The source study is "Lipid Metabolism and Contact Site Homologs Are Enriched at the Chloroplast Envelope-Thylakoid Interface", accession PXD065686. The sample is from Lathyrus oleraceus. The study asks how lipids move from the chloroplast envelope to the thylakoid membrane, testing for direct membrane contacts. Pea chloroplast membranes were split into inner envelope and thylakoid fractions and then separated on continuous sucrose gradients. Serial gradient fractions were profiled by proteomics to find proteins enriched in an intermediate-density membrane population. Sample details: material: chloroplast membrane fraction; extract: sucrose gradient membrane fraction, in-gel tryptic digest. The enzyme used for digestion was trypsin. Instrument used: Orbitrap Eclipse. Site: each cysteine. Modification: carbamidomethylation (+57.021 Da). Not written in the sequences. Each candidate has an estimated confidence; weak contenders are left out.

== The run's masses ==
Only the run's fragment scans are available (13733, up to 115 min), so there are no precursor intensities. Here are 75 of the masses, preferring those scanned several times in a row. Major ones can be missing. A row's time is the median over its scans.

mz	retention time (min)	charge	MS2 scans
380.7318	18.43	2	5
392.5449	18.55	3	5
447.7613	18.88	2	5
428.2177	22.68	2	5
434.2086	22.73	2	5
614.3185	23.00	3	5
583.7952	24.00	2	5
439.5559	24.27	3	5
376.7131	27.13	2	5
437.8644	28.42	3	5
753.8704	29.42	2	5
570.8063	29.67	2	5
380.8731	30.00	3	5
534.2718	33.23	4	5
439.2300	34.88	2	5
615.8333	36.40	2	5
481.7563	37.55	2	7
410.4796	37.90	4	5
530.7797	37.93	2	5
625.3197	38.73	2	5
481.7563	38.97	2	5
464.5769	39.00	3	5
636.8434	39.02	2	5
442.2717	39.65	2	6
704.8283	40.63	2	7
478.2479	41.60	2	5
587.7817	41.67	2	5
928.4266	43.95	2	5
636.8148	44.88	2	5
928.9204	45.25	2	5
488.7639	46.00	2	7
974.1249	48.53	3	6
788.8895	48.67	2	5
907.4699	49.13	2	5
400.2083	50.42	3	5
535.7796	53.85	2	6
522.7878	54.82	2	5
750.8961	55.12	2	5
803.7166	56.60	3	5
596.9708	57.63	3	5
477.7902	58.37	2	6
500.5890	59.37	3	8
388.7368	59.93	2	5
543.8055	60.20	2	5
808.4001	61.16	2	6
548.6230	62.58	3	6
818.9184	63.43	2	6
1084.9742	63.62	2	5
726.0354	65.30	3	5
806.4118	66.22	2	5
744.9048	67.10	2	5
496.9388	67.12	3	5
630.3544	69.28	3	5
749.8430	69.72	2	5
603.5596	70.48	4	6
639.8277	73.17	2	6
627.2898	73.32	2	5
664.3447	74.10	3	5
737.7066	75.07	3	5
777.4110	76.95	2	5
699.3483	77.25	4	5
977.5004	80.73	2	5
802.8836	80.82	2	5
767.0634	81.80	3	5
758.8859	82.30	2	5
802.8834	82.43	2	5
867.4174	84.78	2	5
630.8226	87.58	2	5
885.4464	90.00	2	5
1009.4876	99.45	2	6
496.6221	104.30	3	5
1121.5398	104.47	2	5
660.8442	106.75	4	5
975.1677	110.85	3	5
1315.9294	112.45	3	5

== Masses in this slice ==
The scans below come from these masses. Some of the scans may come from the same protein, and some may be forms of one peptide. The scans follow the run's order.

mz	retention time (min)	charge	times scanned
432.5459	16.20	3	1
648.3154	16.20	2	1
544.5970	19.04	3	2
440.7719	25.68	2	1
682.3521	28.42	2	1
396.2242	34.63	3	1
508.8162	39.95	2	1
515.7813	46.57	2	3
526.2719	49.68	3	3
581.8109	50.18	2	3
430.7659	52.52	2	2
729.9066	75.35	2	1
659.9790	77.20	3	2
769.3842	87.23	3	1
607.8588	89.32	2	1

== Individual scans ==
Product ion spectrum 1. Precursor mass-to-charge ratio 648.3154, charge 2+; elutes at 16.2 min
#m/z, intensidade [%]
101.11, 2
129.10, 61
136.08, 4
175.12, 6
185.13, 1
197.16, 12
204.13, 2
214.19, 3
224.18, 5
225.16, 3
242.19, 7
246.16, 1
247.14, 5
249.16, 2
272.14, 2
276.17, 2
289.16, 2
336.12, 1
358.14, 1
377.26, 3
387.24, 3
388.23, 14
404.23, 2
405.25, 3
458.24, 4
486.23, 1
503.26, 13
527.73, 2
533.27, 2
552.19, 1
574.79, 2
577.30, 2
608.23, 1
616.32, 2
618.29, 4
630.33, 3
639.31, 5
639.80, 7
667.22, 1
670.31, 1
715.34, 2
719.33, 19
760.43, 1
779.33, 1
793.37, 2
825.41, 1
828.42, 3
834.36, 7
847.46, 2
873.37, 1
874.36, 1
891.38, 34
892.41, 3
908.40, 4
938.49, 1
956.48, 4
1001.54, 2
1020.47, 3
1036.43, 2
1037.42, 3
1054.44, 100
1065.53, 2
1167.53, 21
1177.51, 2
Peak labels:
175.12	y1 +R
289.16	y2 +N
388.23	y3 +V
503.26	y4 +D
618.29	y5 +D
719.33	y6 +T
834.36	y7 +D
891.38	y8 +G
1054.44	y9 +Y
527.73	y9^2
1167.53	y10 +I
242.19	b2 +KI
405.25	b3 +Y
577.30	b5 +GD
793.37	b7 +TD
908.40	b8 +D
272.14	y2-NH3
486.23	y4-NH3
873.37	y8-H2O
874.36	y8-NH3
1036.43	y9-H2O
1037.42	y9-NH3
224.18	b2-H2O
225.16	b2-NH3
387.24	b3-H2O
101.11	a1
214.19	a2
377.26	a3
639.31	prec-H2O^2
639.80	prec-NH3^2
336.12	int(YGD)
136.08	imm(Y)
Suggested sequence: KIYGDTDDVNR
Confidence: 99%

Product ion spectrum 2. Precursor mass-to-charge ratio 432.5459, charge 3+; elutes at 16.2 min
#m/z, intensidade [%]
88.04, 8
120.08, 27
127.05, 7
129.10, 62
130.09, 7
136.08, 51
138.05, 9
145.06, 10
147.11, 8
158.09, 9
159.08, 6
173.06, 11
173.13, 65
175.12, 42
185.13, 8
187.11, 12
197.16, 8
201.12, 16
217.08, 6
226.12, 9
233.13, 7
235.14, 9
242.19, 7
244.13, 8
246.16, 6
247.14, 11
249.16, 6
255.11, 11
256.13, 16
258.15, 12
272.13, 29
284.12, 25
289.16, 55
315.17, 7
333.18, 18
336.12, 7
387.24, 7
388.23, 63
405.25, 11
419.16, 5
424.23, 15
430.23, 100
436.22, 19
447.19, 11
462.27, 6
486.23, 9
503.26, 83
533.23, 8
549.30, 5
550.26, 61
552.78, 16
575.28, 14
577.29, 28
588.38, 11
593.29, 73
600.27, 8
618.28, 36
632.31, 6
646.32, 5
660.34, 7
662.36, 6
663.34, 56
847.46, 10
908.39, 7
Same neutral mass as scan 1, at another charge and at about the same time. Recurring here: that scan's b3, b5, b8, y1, y2, y3, y4 and y5.
Peak labels:
175.12	y1 +R
289.16	y2 +N
388.23	y3 +V
503.26	y4 +D
618.28	y5 +D
242.19	b2 +KI
405.25	b3 +Y
462.27	b4 +G
577.29	b5 +D
908.39	b8 +TDD
158.09	y1-NH3
272.13	y2-NH3
486.23	y4-NH3
600.27	y5-H2O
387.24	b3-H2O
660.34	b6-H2O
549.30	a5
336.12	int(YGD)
88.04	imm(D)
136.08	imm(Y)
Suggested sequence: KIYGDTDDVNR
Confidence: 99%

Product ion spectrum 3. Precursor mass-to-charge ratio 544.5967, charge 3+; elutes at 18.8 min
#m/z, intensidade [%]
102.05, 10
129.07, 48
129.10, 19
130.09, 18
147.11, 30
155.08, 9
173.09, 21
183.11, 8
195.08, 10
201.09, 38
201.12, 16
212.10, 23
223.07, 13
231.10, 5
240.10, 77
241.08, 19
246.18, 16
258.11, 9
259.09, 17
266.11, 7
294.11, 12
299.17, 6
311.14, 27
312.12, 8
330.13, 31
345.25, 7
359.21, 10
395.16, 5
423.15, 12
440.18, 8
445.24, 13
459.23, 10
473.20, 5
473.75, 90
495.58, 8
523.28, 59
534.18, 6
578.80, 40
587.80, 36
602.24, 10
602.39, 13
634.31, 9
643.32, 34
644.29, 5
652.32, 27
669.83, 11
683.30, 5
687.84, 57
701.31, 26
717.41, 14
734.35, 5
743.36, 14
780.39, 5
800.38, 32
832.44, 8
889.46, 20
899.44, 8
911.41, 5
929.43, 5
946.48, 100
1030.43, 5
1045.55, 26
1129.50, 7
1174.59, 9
Peak labels:
147.11	y1 +K
246.18	y2 +V
345.25	y3 +V
602.39	y5 +KE
717.41	y6 +D
359.21	y6^2
832.44	y7 +D
889.46	y8 +G
445.24	y8^2
946.48	y9 +G
473.75	y9^2
1045.55	y10 +V
523.28	y10^2
1174.59	y11 +E
587.80	y11^2
652.32	y12^2 +E
687.84	y13^2 +A
258.11	b2 +EQ
129.10	y1-H2O
130.09	y1-NH3
578.80	y11-H2O^2
643.32	y12-H2O^2
743.36	y14-NH3^2
240.10	b2-H2O
241.08	b2-NH3
311.14	b3-H2O
312.12	b3-NH3
440.18	b4-H2O
102.05	a1
173.09	int(AE-CO)
201.09	int(AE)
231.10	int(EE-CO)
259.09	int(EE)
330.13	int(AEE)
Suggested sequence: EQAEEVGGDDKEVVK
Confidence: 99%

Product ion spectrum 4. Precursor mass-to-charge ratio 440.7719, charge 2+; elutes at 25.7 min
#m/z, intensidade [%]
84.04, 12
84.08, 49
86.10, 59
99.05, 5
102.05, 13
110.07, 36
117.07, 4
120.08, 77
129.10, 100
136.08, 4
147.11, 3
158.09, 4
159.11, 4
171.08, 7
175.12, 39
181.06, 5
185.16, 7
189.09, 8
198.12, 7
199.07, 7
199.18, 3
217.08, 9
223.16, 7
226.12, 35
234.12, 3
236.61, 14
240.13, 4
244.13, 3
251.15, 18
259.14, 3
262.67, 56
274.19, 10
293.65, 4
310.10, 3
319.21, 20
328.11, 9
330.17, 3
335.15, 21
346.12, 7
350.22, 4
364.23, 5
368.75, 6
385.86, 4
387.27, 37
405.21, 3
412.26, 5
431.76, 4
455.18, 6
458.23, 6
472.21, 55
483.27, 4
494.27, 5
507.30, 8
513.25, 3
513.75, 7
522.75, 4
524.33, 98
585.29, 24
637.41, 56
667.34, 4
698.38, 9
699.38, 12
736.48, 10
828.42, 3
Peak labels:
175.12	y1 +R
274.19	y2 +V
387.27	y3 +L
524.33	y4 +H
262.67	y4^2
637.41	y5 +I
319.21	y5^2
736.48	y6 +V
368.75	y6^2
412.26	y7^2 +S
244.13	b3 +GSV
494.27	b5 +IH
158.09	y1-NH3
507.30	y4-NH3
226.12	b3-H2O
117.07	a2
431.76	prec-H2O^2
223.16	int(IH-CO)
251.15	int(IH)
350.22	int(VIH)
364.23	int(IHL)
86.10	imm(L/I)
110.07	imm(H)
Suggested sequence: GSVIHLVR
Confidence: 99%
Probably co-isolated: FKESELIHCR [z=3] - y2 335.15, b3 405.21, y3 472.21, y4 585.29, y5 698.38

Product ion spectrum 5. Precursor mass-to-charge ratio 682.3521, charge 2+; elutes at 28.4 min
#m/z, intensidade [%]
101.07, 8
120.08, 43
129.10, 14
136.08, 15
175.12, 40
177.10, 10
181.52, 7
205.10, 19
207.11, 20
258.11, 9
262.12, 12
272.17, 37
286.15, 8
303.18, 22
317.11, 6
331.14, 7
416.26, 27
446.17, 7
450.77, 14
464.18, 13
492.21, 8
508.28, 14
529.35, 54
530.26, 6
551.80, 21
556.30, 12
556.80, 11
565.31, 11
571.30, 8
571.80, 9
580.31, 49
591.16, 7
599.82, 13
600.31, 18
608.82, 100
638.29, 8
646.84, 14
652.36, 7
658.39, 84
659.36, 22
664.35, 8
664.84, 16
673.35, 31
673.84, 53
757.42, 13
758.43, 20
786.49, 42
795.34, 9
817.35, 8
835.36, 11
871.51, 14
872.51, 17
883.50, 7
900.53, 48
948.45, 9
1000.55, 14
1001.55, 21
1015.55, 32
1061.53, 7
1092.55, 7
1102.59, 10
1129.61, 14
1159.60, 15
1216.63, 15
Peak labels:
175.12	y1 +R
303.18	y2 +Q
416.26	y3 +L
529.35	y4 +L
658.39	y5 +E
786.49	y6 +K
900.53	y7 +N
450.77	y7^2
1015.55	y8 +D
508.28	y8^2
1102.59	y9 +S
551.80	y9^2
1159.60	y10 +G
580.31	y10^2
1216.63	y11 +G
608.82	y11^2
205.10	b2 +FG
262.12	b3 +G
464.18	b5 +SD
835.36	b8 +NKE
948.45	b9 +L
1061.53	b10 +L
286.15	y2-NH3
883.50	y7-NH3
571.30	y10-H2O^2
571.80	y10-NH3^2
599.82	y11-H2O^2
600.31	y11-NH3^2
331.14	b4-H2O
446.17	b5-H2O
817.35	b8-H2O
177.10	a2
673.35	prec-H2O^2
673.84	prec-NH3^2
317.11	int(SDN)
101.07	imm(Q)
120.08	imm(F)
Suggested sequence: FGGSDNKELLQR
Confidence: 99%

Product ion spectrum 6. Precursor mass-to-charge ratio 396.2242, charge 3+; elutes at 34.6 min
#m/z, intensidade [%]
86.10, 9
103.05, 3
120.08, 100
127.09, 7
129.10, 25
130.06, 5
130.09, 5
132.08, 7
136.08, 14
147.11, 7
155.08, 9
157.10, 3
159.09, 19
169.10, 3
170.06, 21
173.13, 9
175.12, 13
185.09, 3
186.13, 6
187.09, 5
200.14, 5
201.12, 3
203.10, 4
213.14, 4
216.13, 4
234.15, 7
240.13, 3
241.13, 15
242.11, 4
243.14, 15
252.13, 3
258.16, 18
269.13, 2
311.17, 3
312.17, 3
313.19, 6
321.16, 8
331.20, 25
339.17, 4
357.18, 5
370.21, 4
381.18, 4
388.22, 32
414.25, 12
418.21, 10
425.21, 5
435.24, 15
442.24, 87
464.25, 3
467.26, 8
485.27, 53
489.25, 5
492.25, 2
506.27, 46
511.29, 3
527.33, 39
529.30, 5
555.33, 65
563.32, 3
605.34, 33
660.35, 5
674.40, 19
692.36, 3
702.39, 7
Peak labels:
147.11	y1 +K
234.15	y2 +S
331.20	y3 +P
388.22	y4 +G
485.27	y5 +P
243.14	y5^2
442.24	b4
555.33	b5 +L
702.39	b6 +F
129.10	y1-H2O
130.09	y1-NH3
216.13	y2-H2O
157.10	y3-H2O^2
370.21	y4-H2O
467.26	y5-H2O
120.08	b2-NH3^2
425.21	b4-NH3
414.25	a4
527.33	a5
674.40	a6
127.09	int(PG-CO)
155.08	int(PG)
185.09	int(PS)
242.11	int(GPS)
252.13	int(PGP)
339.17	int(PGPS)
86.10	imm(L/I)
Suggested sequence: RVGELFPGPSK
Confidence: 99%

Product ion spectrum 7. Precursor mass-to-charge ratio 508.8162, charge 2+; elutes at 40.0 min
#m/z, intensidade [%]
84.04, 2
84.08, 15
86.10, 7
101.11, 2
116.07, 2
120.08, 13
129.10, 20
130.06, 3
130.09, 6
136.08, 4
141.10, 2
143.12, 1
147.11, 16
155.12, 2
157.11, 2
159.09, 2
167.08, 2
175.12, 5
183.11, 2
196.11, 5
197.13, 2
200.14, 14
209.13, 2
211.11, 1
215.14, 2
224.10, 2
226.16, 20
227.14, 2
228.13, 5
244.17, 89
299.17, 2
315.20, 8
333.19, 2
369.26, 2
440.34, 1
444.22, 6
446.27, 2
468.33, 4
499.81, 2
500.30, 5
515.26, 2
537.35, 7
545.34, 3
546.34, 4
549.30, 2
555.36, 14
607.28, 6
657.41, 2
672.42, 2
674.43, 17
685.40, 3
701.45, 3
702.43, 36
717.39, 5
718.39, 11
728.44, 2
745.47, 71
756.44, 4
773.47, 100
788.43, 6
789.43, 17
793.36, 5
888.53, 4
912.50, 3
Peak labels:
147.11	y1 +K
244.17	y2 +P
315.20	y3 +A
549.30	y5 +SF
369.26	b3 +RLV
468.33	b4 +V
555.36	b5 +S
702.43	b6 +F
773.47	b7 +A
129.10	y1-H2O
130.09	y1-NH3
227.14	y2-NH3
226.16	b4-NH3^2
537.35	b5-H2O
685.40	b6-NH3
756.44	b7-NH3
440.34	a4
674.43	a6
745.47	a7
499.81	prec-H2O^2
500.30	prec-NH3^2
84.08	imm(K-NH3)
86.10	imm(L/I)
101.11	imm(K)
120.08	imm(F)
Suggested sequence: RLVVSFAPK
Confidence: 99%
Probably co-isolated: NLAGDVIGTR [z=2] - y1 175.12, b2 228.13, b3 299.17, y3 333.19, y4 446.27, y5 545.34, y7 717.39, y8 788.43

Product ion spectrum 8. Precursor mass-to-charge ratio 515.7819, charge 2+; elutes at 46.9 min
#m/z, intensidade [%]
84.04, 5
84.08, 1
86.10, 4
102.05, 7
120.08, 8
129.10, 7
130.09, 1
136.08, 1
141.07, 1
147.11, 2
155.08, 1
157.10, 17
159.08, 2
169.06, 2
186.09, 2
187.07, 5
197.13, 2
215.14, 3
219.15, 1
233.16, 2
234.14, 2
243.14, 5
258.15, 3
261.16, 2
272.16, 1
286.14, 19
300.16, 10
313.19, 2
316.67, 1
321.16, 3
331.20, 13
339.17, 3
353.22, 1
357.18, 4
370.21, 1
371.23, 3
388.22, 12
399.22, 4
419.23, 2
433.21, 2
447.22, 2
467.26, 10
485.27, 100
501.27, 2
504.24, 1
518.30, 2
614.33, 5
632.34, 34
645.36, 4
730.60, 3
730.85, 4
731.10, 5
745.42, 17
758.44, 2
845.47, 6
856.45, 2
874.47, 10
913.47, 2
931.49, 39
Compared with scan 6, this peptide measures about 156.10 Da lighter. Shared peaks include scan 6's y1, y2, y3, y4, y5 and y5^2. Moved by the same mass: scan 6's b4 to 286.14 (b3 here), b5 to 399.22 (b4 here).
Peak labels:
147.11	y1 +K
234.14	y2 +S
331.20	y3 +P
388.22	y4 +G
485.27	y5 +P
243.14	y5^2
632.34	y6 +F
316.67	y6^2
745.42	y7 +L
874.47	y8 +E
931.49	y9 +G
157.10	b2 +VG
286.14	b3 +E
399.22	b4 +L
130.09	y1-NH3
313.19	y3-H2O
370.21	y4-H2O
467.26	y5-H2O
614.33	y6-H2O
856.45	y8-H2O
913.47	y9-H2O
129.10	a2
258.15	a3
371.23	a4
155.08	int(PG)
159.08	int(GE-CO)
169.06	int(GE-H2O)
187.07	int(GE)
233.16	int(LF-CO)
261.16	int(LF)
300.16	int(GEL)
339.17	int(PGPS)
447.22	int(GELF)
84.04	imm(E-H2O)
84.08	imm(K-NH3)
86.10	imm(L/I)
102.05	imm(E)
120.08	imm(F)
Suggested sequence: VGELFPGPSK
Confidence: 99%

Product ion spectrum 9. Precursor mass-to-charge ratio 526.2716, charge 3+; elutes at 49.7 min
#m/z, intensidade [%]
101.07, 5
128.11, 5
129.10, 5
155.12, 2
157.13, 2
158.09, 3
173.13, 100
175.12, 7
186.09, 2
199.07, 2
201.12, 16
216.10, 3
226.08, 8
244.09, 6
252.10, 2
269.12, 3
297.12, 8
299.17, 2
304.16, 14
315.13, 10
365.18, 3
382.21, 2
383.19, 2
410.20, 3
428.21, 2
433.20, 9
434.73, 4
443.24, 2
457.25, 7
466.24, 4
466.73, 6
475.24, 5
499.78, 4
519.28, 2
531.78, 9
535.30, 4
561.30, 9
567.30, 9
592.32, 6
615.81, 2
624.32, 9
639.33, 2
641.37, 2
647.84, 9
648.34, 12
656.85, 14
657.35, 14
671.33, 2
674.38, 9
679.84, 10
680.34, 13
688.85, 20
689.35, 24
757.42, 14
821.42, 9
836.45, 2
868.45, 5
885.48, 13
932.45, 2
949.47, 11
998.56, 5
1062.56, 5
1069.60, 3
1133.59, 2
Peak labels:
175.12	y1 +R
304.16	y2 +E
433.20	y3 +E
561.30	y4 +K
674.38	y5 +L
821.42	y6 +M(+15.99)
949.47	y7 +Q
475.24	y7^2
1062.56	y8 +L
531.78	y8^2
1133.59	y9 +A
567.30	y9^2
624.32	y10^2 +N
688.85	y11^2 +E
201.12	b2 +TV
158.09	y1-NH3
757.42	y6-CH4SO
885.48	y7-CH4SO
932.45	y7-NH3
443.24	y7-CH4SO^2
466.24	y7-H2O^2
466.73	y7-NH3^2
998.56	y8-CH4SO
499.78	y8-CH4SO^2
1069.60	y9-CH4SO
535.30	y9-CH4SO^2
592.32	y10-CH4SO^2
615.81	y10-NH3^2
656.85	y11-CH4SO^2
679.84	y11-H2O^2
173.13	a2
186.09	int(NA)
216.10	int(EN-CO)
226.08	int(EN-H2O)
244.09	int(EN)
297.12	int(ENA-H2O)
299.17	int(NAL)
315.13	int(ENA)
428.21	int(ENAL)
101.07	imm(Q)
657.35	y11-CH4SO^2+i
680.34	y11-H2O^2+i
689.35	y11^2+i
Suggested sequence: TVENALQM(+15.99)LKEER
Confidence: 99%

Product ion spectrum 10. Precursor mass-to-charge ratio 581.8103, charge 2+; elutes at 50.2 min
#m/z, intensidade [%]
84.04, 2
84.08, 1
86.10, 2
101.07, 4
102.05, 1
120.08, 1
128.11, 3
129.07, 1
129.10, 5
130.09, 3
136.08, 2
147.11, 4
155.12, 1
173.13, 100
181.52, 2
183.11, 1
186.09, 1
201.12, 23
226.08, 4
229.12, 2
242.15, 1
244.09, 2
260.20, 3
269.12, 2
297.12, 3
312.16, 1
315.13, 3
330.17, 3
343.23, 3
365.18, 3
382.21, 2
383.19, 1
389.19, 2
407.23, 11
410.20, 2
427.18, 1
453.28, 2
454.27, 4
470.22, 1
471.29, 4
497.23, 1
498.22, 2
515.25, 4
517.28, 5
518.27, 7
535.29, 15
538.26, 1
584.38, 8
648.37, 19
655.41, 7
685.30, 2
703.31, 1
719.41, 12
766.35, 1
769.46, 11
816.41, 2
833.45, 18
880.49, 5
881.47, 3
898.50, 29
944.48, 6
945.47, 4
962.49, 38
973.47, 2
Compared with scan 9, this peptide measures about 414.19 Da lighter. The peaks in common include that scan's b2. Moved by the same mass: that scan's y4 to 147.11 (y1 here), y5 to 260.20 (y2 here), y6 to 407.23 (y3 here), y7 to 535.29 (y4 here), y8 to 648.37 (y5 here).
Peak labels:
147.11	y1 +K
260.20	y2 +L
407.23	y3 +M(+15.99)
535.29	y4 +Q
648.37	y5 +L
719.41	y6 +A
833.45	y7 +N
962.49	y8 +E
201.12	b2 +TV
330.17	b3 +E
515.25	b5 +NA
129.10	y1-H2O
130.09	y1-NH3
343.23	y3-CH4SO
471.29	y4-CH4SO
517.28	y4-H2O
518.27	y4-NH3
584.38	y5-CH4SO
655.41	y6-CH4SO
769.46	y7-CH4SO
898.50	y8-CH4SO
944.48	y8-H2O
945.47	y8-NH3
183.11	b2-H2O
312.16	b3-H2O
427.18	b4-NH3
497.23	b5-H2O
498.22	b5-NH3
173.13	a2
186.09	int(NA)
226.08	int(EN-H2O)
229.12	int(VE)
242.15	int(LQ)
244.09	int(EN)
297.12	int(ENA-H2O)
315.13	int(ENA)
389.19	int(LQM(+15.99))
84.04	imm(E-H2O)
84.08	imm(K-NH3)
86.10	imm(L/I)
101.07	imm(Q)
102.05	imm(E)
Suggested sequence: TVENALQM(+15.99)LK
Confidence: 99%

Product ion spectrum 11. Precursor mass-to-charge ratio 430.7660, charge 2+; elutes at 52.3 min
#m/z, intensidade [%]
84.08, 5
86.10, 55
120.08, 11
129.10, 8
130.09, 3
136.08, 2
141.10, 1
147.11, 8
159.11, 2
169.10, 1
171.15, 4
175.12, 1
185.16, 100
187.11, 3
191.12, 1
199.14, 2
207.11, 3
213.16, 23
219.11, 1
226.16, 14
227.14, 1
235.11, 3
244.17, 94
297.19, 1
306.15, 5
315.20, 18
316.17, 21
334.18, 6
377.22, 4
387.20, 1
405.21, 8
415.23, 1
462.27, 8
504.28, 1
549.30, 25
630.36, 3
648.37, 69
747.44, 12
Against scan 7, this peptide measures about 156.10 Da lighter. Recurring here: scan 7's y1, y2, y3 and y5. Shifted by that mass: scan 7's b3 to 213.16 (b2 here).
Peak labels:
147.11	y1 +K
244.17	y2 +P
315.20	y3 +A
462.27	y4 +F
549.30	y5 +S
648.37	y6 +V
747.44	y7 +V
213.16	b2 +LV
129.10	y1-H2O
130.09	y1-NH3
226.16	y2-H2O
227.14	y2-NH3
297.19	y3-H2O
630.36	y6-H2O
185.16	a2
141.10	int(AP-CO)
159.11	int(VS-CO)
169.10	int(AP)
171.15	int(VV-CO)
187.11	int(VS)
191.12	int(FA-CO)
199.14	int(VV)
207.11	int(SF-CO)
219.11	int(FA)
235.11	int(SF)
306.15	int(SFA)
316.17	int(FAP)
334.18	int(VSF)
405.21	int(VSFA)
84.08	imm(K-NH3)
86.10	imm(L/I)
120.08	imm(F)
Suggested sequence: LVVSFAPK
Confidence: 99%

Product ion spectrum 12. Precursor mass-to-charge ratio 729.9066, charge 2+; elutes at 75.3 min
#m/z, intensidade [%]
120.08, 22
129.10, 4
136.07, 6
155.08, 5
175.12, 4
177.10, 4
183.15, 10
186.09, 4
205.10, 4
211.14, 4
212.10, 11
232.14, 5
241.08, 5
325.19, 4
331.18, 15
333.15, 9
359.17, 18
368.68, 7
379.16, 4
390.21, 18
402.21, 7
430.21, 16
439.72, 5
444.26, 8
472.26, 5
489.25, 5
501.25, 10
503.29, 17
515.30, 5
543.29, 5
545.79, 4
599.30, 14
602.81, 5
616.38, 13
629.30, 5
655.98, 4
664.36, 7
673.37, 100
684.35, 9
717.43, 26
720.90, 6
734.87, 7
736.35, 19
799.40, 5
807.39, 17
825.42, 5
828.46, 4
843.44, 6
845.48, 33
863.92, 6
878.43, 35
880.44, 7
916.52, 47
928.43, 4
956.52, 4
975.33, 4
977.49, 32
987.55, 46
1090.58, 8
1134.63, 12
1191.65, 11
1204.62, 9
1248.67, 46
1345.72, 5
Peak labels:
175.12	y1 +R
232.14	y2 +G
390.21	y4 +GT
503.29	y5 +I
616.38	y6 +I
717.43	y7 +T
845.48	y8 +Q
916.52	y9 +A
987.55	y10 +A
1134.63	y11 +F
1191.65	y12 +G
1248.67	y13 +G
1345.72	y14 +P
673.37	y14^2
211.14	b2 +LP
325.19	b4 +GG
472.26	b5 +F
543.29	b6 +A
843.44	b9 +AQT
956.52	b10 +I
828.46	y8-NH3
664.36	y14-H2O^2
825.42	b9-H2O
183.15	a2
444.26	a5
515.30	a6
720.90	prec-H2O^2
155.08	int(PG)
212.10	int(PGG)
359.17	int(PGGF)
430.21	int(PGGFA)
501.25	int(PGGFAA)
120.08	imm(F)
Suggested sequence: LPGGFAAQTIIGTGR
Confidence: 99%
Probably co-isolated: FGQEEETYNIVAAHGYFGR [z=3] - b2 205.10, b3 333.15, y5 599.30, y6 736.35, y7 807.39, y8 878.43, y9 977.49, y10 1090.58, y11 1204.62

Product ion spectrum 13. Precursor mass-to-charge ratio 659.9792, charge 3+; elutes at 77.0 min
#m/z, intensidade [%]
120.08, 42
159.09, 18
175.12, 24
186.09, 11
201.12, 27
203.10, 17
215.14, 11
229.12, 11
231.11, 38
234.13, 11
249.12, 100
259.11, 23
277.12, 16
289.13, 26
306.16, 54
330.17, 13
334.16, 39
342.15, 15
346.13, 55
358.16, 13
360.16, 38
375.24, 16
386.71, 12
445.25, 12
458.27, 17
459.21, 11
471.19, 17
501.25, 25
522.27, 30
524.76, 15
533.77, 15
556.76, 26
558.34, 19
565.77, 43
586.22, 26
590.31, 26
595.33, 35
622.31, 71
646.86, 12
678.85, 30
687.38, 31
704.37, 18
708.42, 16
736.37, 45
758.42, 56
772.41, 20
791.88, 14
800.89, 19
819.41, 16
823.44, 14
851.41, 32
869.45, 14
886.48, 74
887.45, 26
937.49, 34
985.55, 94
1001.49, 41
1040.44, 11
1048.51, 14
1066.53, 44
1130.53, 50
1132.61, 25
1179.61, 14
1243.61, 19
Peak labels:
175.12	y1 +R
375.24	y3 +TV
522.27	y4 +M(+15.99)
330.17	y5^2 +H
772.41	y6 +I
386.71	y6^2
887.45	y7 +D
1001.49	y8 +N
501.25	y8^2
1130.53	y9 +E
565.77	y9^2
1243.61	y10 +L
622.31	y10^2
678.85	y11^2 +L
736.37	y12^2 +D
800.89	y13^2 +E
851.41	y14^2 +T
277.12	b2 +EF
458.27	y4-CH4SO
595.33	y5-CH4SO
708.42	y6-CH4SO
823.44	y7-CH4SO
937.49	y8-CH4SO
1066.53	y9-CH4SO
533.77	y9-CH4SO^2
556.76	y9-H2O^2
1179.61	y10-CH4SO
590.31	y10-CH4SO^2
646.86	y11-CH4SO^2
704.37	y12-CH4SO^2
791.88	y13-H2O^2
819.41	y14-CH4SO^2
259.11	b2-H2O
360.16	b3-H2O
249.12	a2
201.12	int(TV)
229.12	int(DL)
346.13	int(TED)
358.16	int(EDL)
459.21	int(TEDL)
120.08	imm(F)
Suggested sequence: EFTEDLLENDIHM(+15.99)TVR
Confidence: 99%
Probably co-isolated: WFVQAELVNGR [z=2] - b2 334.16, y4 445.25, y5 558.34, y6 687.38, y7 758.42, y8 886.48, y9 985.55, y10 1132.61

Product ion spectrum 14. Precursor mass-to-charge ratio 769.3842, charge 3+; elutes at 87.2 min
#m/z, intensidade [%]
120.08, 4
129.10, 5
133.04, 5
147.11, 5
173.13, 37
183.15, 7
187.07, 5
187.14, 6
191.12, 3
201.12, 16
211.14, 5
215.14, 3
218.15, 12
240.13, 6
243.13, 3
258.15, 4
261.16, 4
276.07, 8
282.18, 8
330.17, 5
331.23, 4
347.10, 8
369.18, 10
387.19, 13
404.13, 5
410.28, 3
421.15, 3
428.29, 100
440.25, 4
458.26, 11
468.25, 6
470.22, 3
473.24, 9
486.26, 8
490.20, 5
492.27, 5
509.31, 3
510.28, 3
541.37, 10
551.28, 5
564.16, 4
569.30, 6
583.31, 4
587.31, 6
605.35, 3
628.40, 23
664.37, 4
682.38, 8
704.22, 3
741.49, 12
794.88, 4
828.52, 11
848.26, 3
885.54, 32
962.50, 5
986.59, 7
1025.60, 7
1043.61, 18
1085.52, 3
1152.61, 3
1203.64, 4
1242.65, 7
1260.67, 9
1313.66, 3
Peak labels:
147.11	y1 +K
218.15	y2 +A
331.23	y3 +L
428.29	y4 +P
541.37	y5 +I
628.40	y6 +S
741.49	y7 +L
828.52	y8 +S
885.54	y9 +G
986.59	y10 +T
1043.61	y11 +G
1203.64	y12 +C
1260.67	y13 +G
201.12	b2 +SL
330.17	b3 +E
387.19	b4 +G
486.26	b5 +V
587.31	b6 +T
129.10	y1-H2O
410.28	y4-H2O
1025.60	y11-H2O
1242.65	y13-H2O
794.88	y16-H2O^2
369.18	b4-H2O
468.25	b5-H2O
569.30	b6-H2O
682.38	b7-H2O
173.13	a2
458.26	a5
183.15	int(IP-CO)
187.07	int(EG)
187.14	int(TI-CO)
211.14	int(IP)
215.14	int(TI)
240.13	int(GVT-H2O)
243.13	int(LE)
258.15	int(GVT)
276.07	int(CD)
282.18	int(PLA)
347.10	int(CDA)
404.13	int(CDAG)
490.20	int(TICD)
133.04	imm(C(cam))
Suggested sequence: SLEGVTICDAGCGTGSLSIPLAK
Confidence: 99%

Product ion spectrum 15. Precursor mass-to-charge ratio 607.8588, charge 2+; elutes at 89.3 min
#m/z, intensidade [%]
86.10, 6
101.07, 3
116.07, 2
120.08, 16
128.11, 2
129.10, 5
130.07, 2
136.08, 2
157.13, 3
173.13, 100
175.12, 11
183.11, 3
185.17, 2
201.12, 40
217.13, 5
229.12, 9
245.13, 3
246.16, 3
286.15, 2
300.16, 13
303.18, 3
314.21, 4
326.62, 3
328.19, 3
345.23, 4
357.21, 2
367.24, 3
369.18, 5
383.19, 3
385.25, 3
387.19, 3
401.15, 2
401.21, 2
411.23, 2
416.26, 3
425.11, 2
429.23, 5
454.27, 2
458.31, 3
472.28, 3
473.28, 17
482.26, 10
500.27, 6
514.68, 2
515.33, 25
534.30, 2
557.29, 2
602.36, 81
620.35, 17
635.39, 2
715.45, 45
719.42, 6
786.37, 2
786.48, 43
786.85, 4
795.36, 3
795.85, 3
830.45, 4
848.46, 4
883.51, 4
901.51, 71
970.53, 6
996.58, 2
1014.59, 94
Peak labels:
175.12	y1 +R
246.16	y2 +A
345.23	y3 +V
458.31	y4 +I
515.33	y5 +G
602.36	y6 +S
715.45	y7 +I
786.48	y8 +A
901.51	y9 +D
1014.59	y10 +L
201.12	b2 +TV
314.21	b3 +L
429.23	b4 +D
500.27	b5 +A
883.51	y9-H2O
996.58	y10-H2O
183.11	b2-H2O
411.23	b4-H2O
482.26	b5-H2O
173.13	a2
472.28	a5
229.12	int(LD)
300.16	int(LDA)
357.21	int(SGIV)
387.19	int(DAIS)
86.10	imm(L/I)
Suggested sequence: TVLDAISGIVAR
Confidence: 99%

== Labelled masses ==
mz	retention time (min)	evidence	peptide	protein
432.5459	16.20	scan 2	KIYGDTDDVNR	Magnesium-protoporphyrin IX methyltransferase C-terminal domain-containing protein (A0A9D4VH96)
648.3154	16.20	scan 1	KIYGDTDDVNR	Magnesium-protoporphyrin IX methyltransferase C-terminal domain-containing protein (A0A9D4VH96)
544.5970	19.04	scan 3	EQAEEVGGDDKEVVK	Magnesium-protoporphyrin IX methyltransferase C-terminal domain-containing protein (A0A9D4VH96)
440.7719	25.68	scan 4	GSVIHLVR	Chalcone isomerase domain-containing protein (A0A9D4XV48)
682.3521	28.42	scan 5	FGGSDNKELLQR	Chalcone isomerase domain-containing protein (A0A9D4XV48)
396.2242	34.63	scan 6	RVGELFPGPSK	Magnesium-protoporphyrin IX methyltransferase C-terminal domain-containing protein (A0A9D4VH96)
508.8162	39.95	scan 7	RLVVSFAPK	Magnesium-protoporphyrin IX methyltransferase C-terminal domain-containing protein (A0A9D4VH96)
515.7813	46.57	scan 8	VGELFPGPSK	Magnesium-protoporphyrin IX methyltransferase C-terminal domain-containing protein (A0A9D4VH96)
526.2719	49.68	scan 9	TVENALQM(+15.99)LKEER	Magnesium-protoporphyrin IX methyltransferase C-terminal domain-containing protein (A0A9D4VH96)
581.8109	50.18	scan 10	TVENALQM(+15.99)LK	Magnesium-protoporphyrin IX methyltransferase C-terminal domain-containing protein (A0A9D4VH96)
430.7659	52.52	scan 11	LVVSFAPK	Magnesium-protoporphyrin IX methyltransferase C-terminal domain-containing protein (A0A9D4VH96)
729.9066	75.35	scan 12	LPGGFAAQTIIGTGR	Small ribosomal subunit protein uS9c (A0A9D4W0X8)
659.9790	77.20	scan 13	EFTEDLLENDIHM(+15.99)TVR	Chalcone isomerase domain-containing protein (A0A9D4XV48)
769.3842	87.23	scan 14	SLEGVTICDAGCGTGSLSIPLAK	Magnesium-protoporphyrin IX methyltransferase C-terminal domain-containing protein (A0A9D4VH96)
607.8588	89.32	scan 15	TVLDAISGIVAR	Uncharacterized protein (A0A9D4W0K0)

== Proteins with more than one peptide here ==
- Scans 1, 2, 3, 6, 7, 8, 9, 10, 11 and 14: 9 peptides of Magnesium-protoporphyrin IX methyltransferase C-terminal domain-containing protein (KIW84_071032, A0A9D4VH96). These scans cover residues 87-101, 114-124, 136-171, 248-256 and 265-275 of its 319 residues.
- Scans 4, 5 and 13: 3 peptides of Chalcone isomerase domain-containing protein (KIW84_032202, A0A9D4XV48). These scans cover residues 151-166, 194-205 and 219-226 of its 281 residues.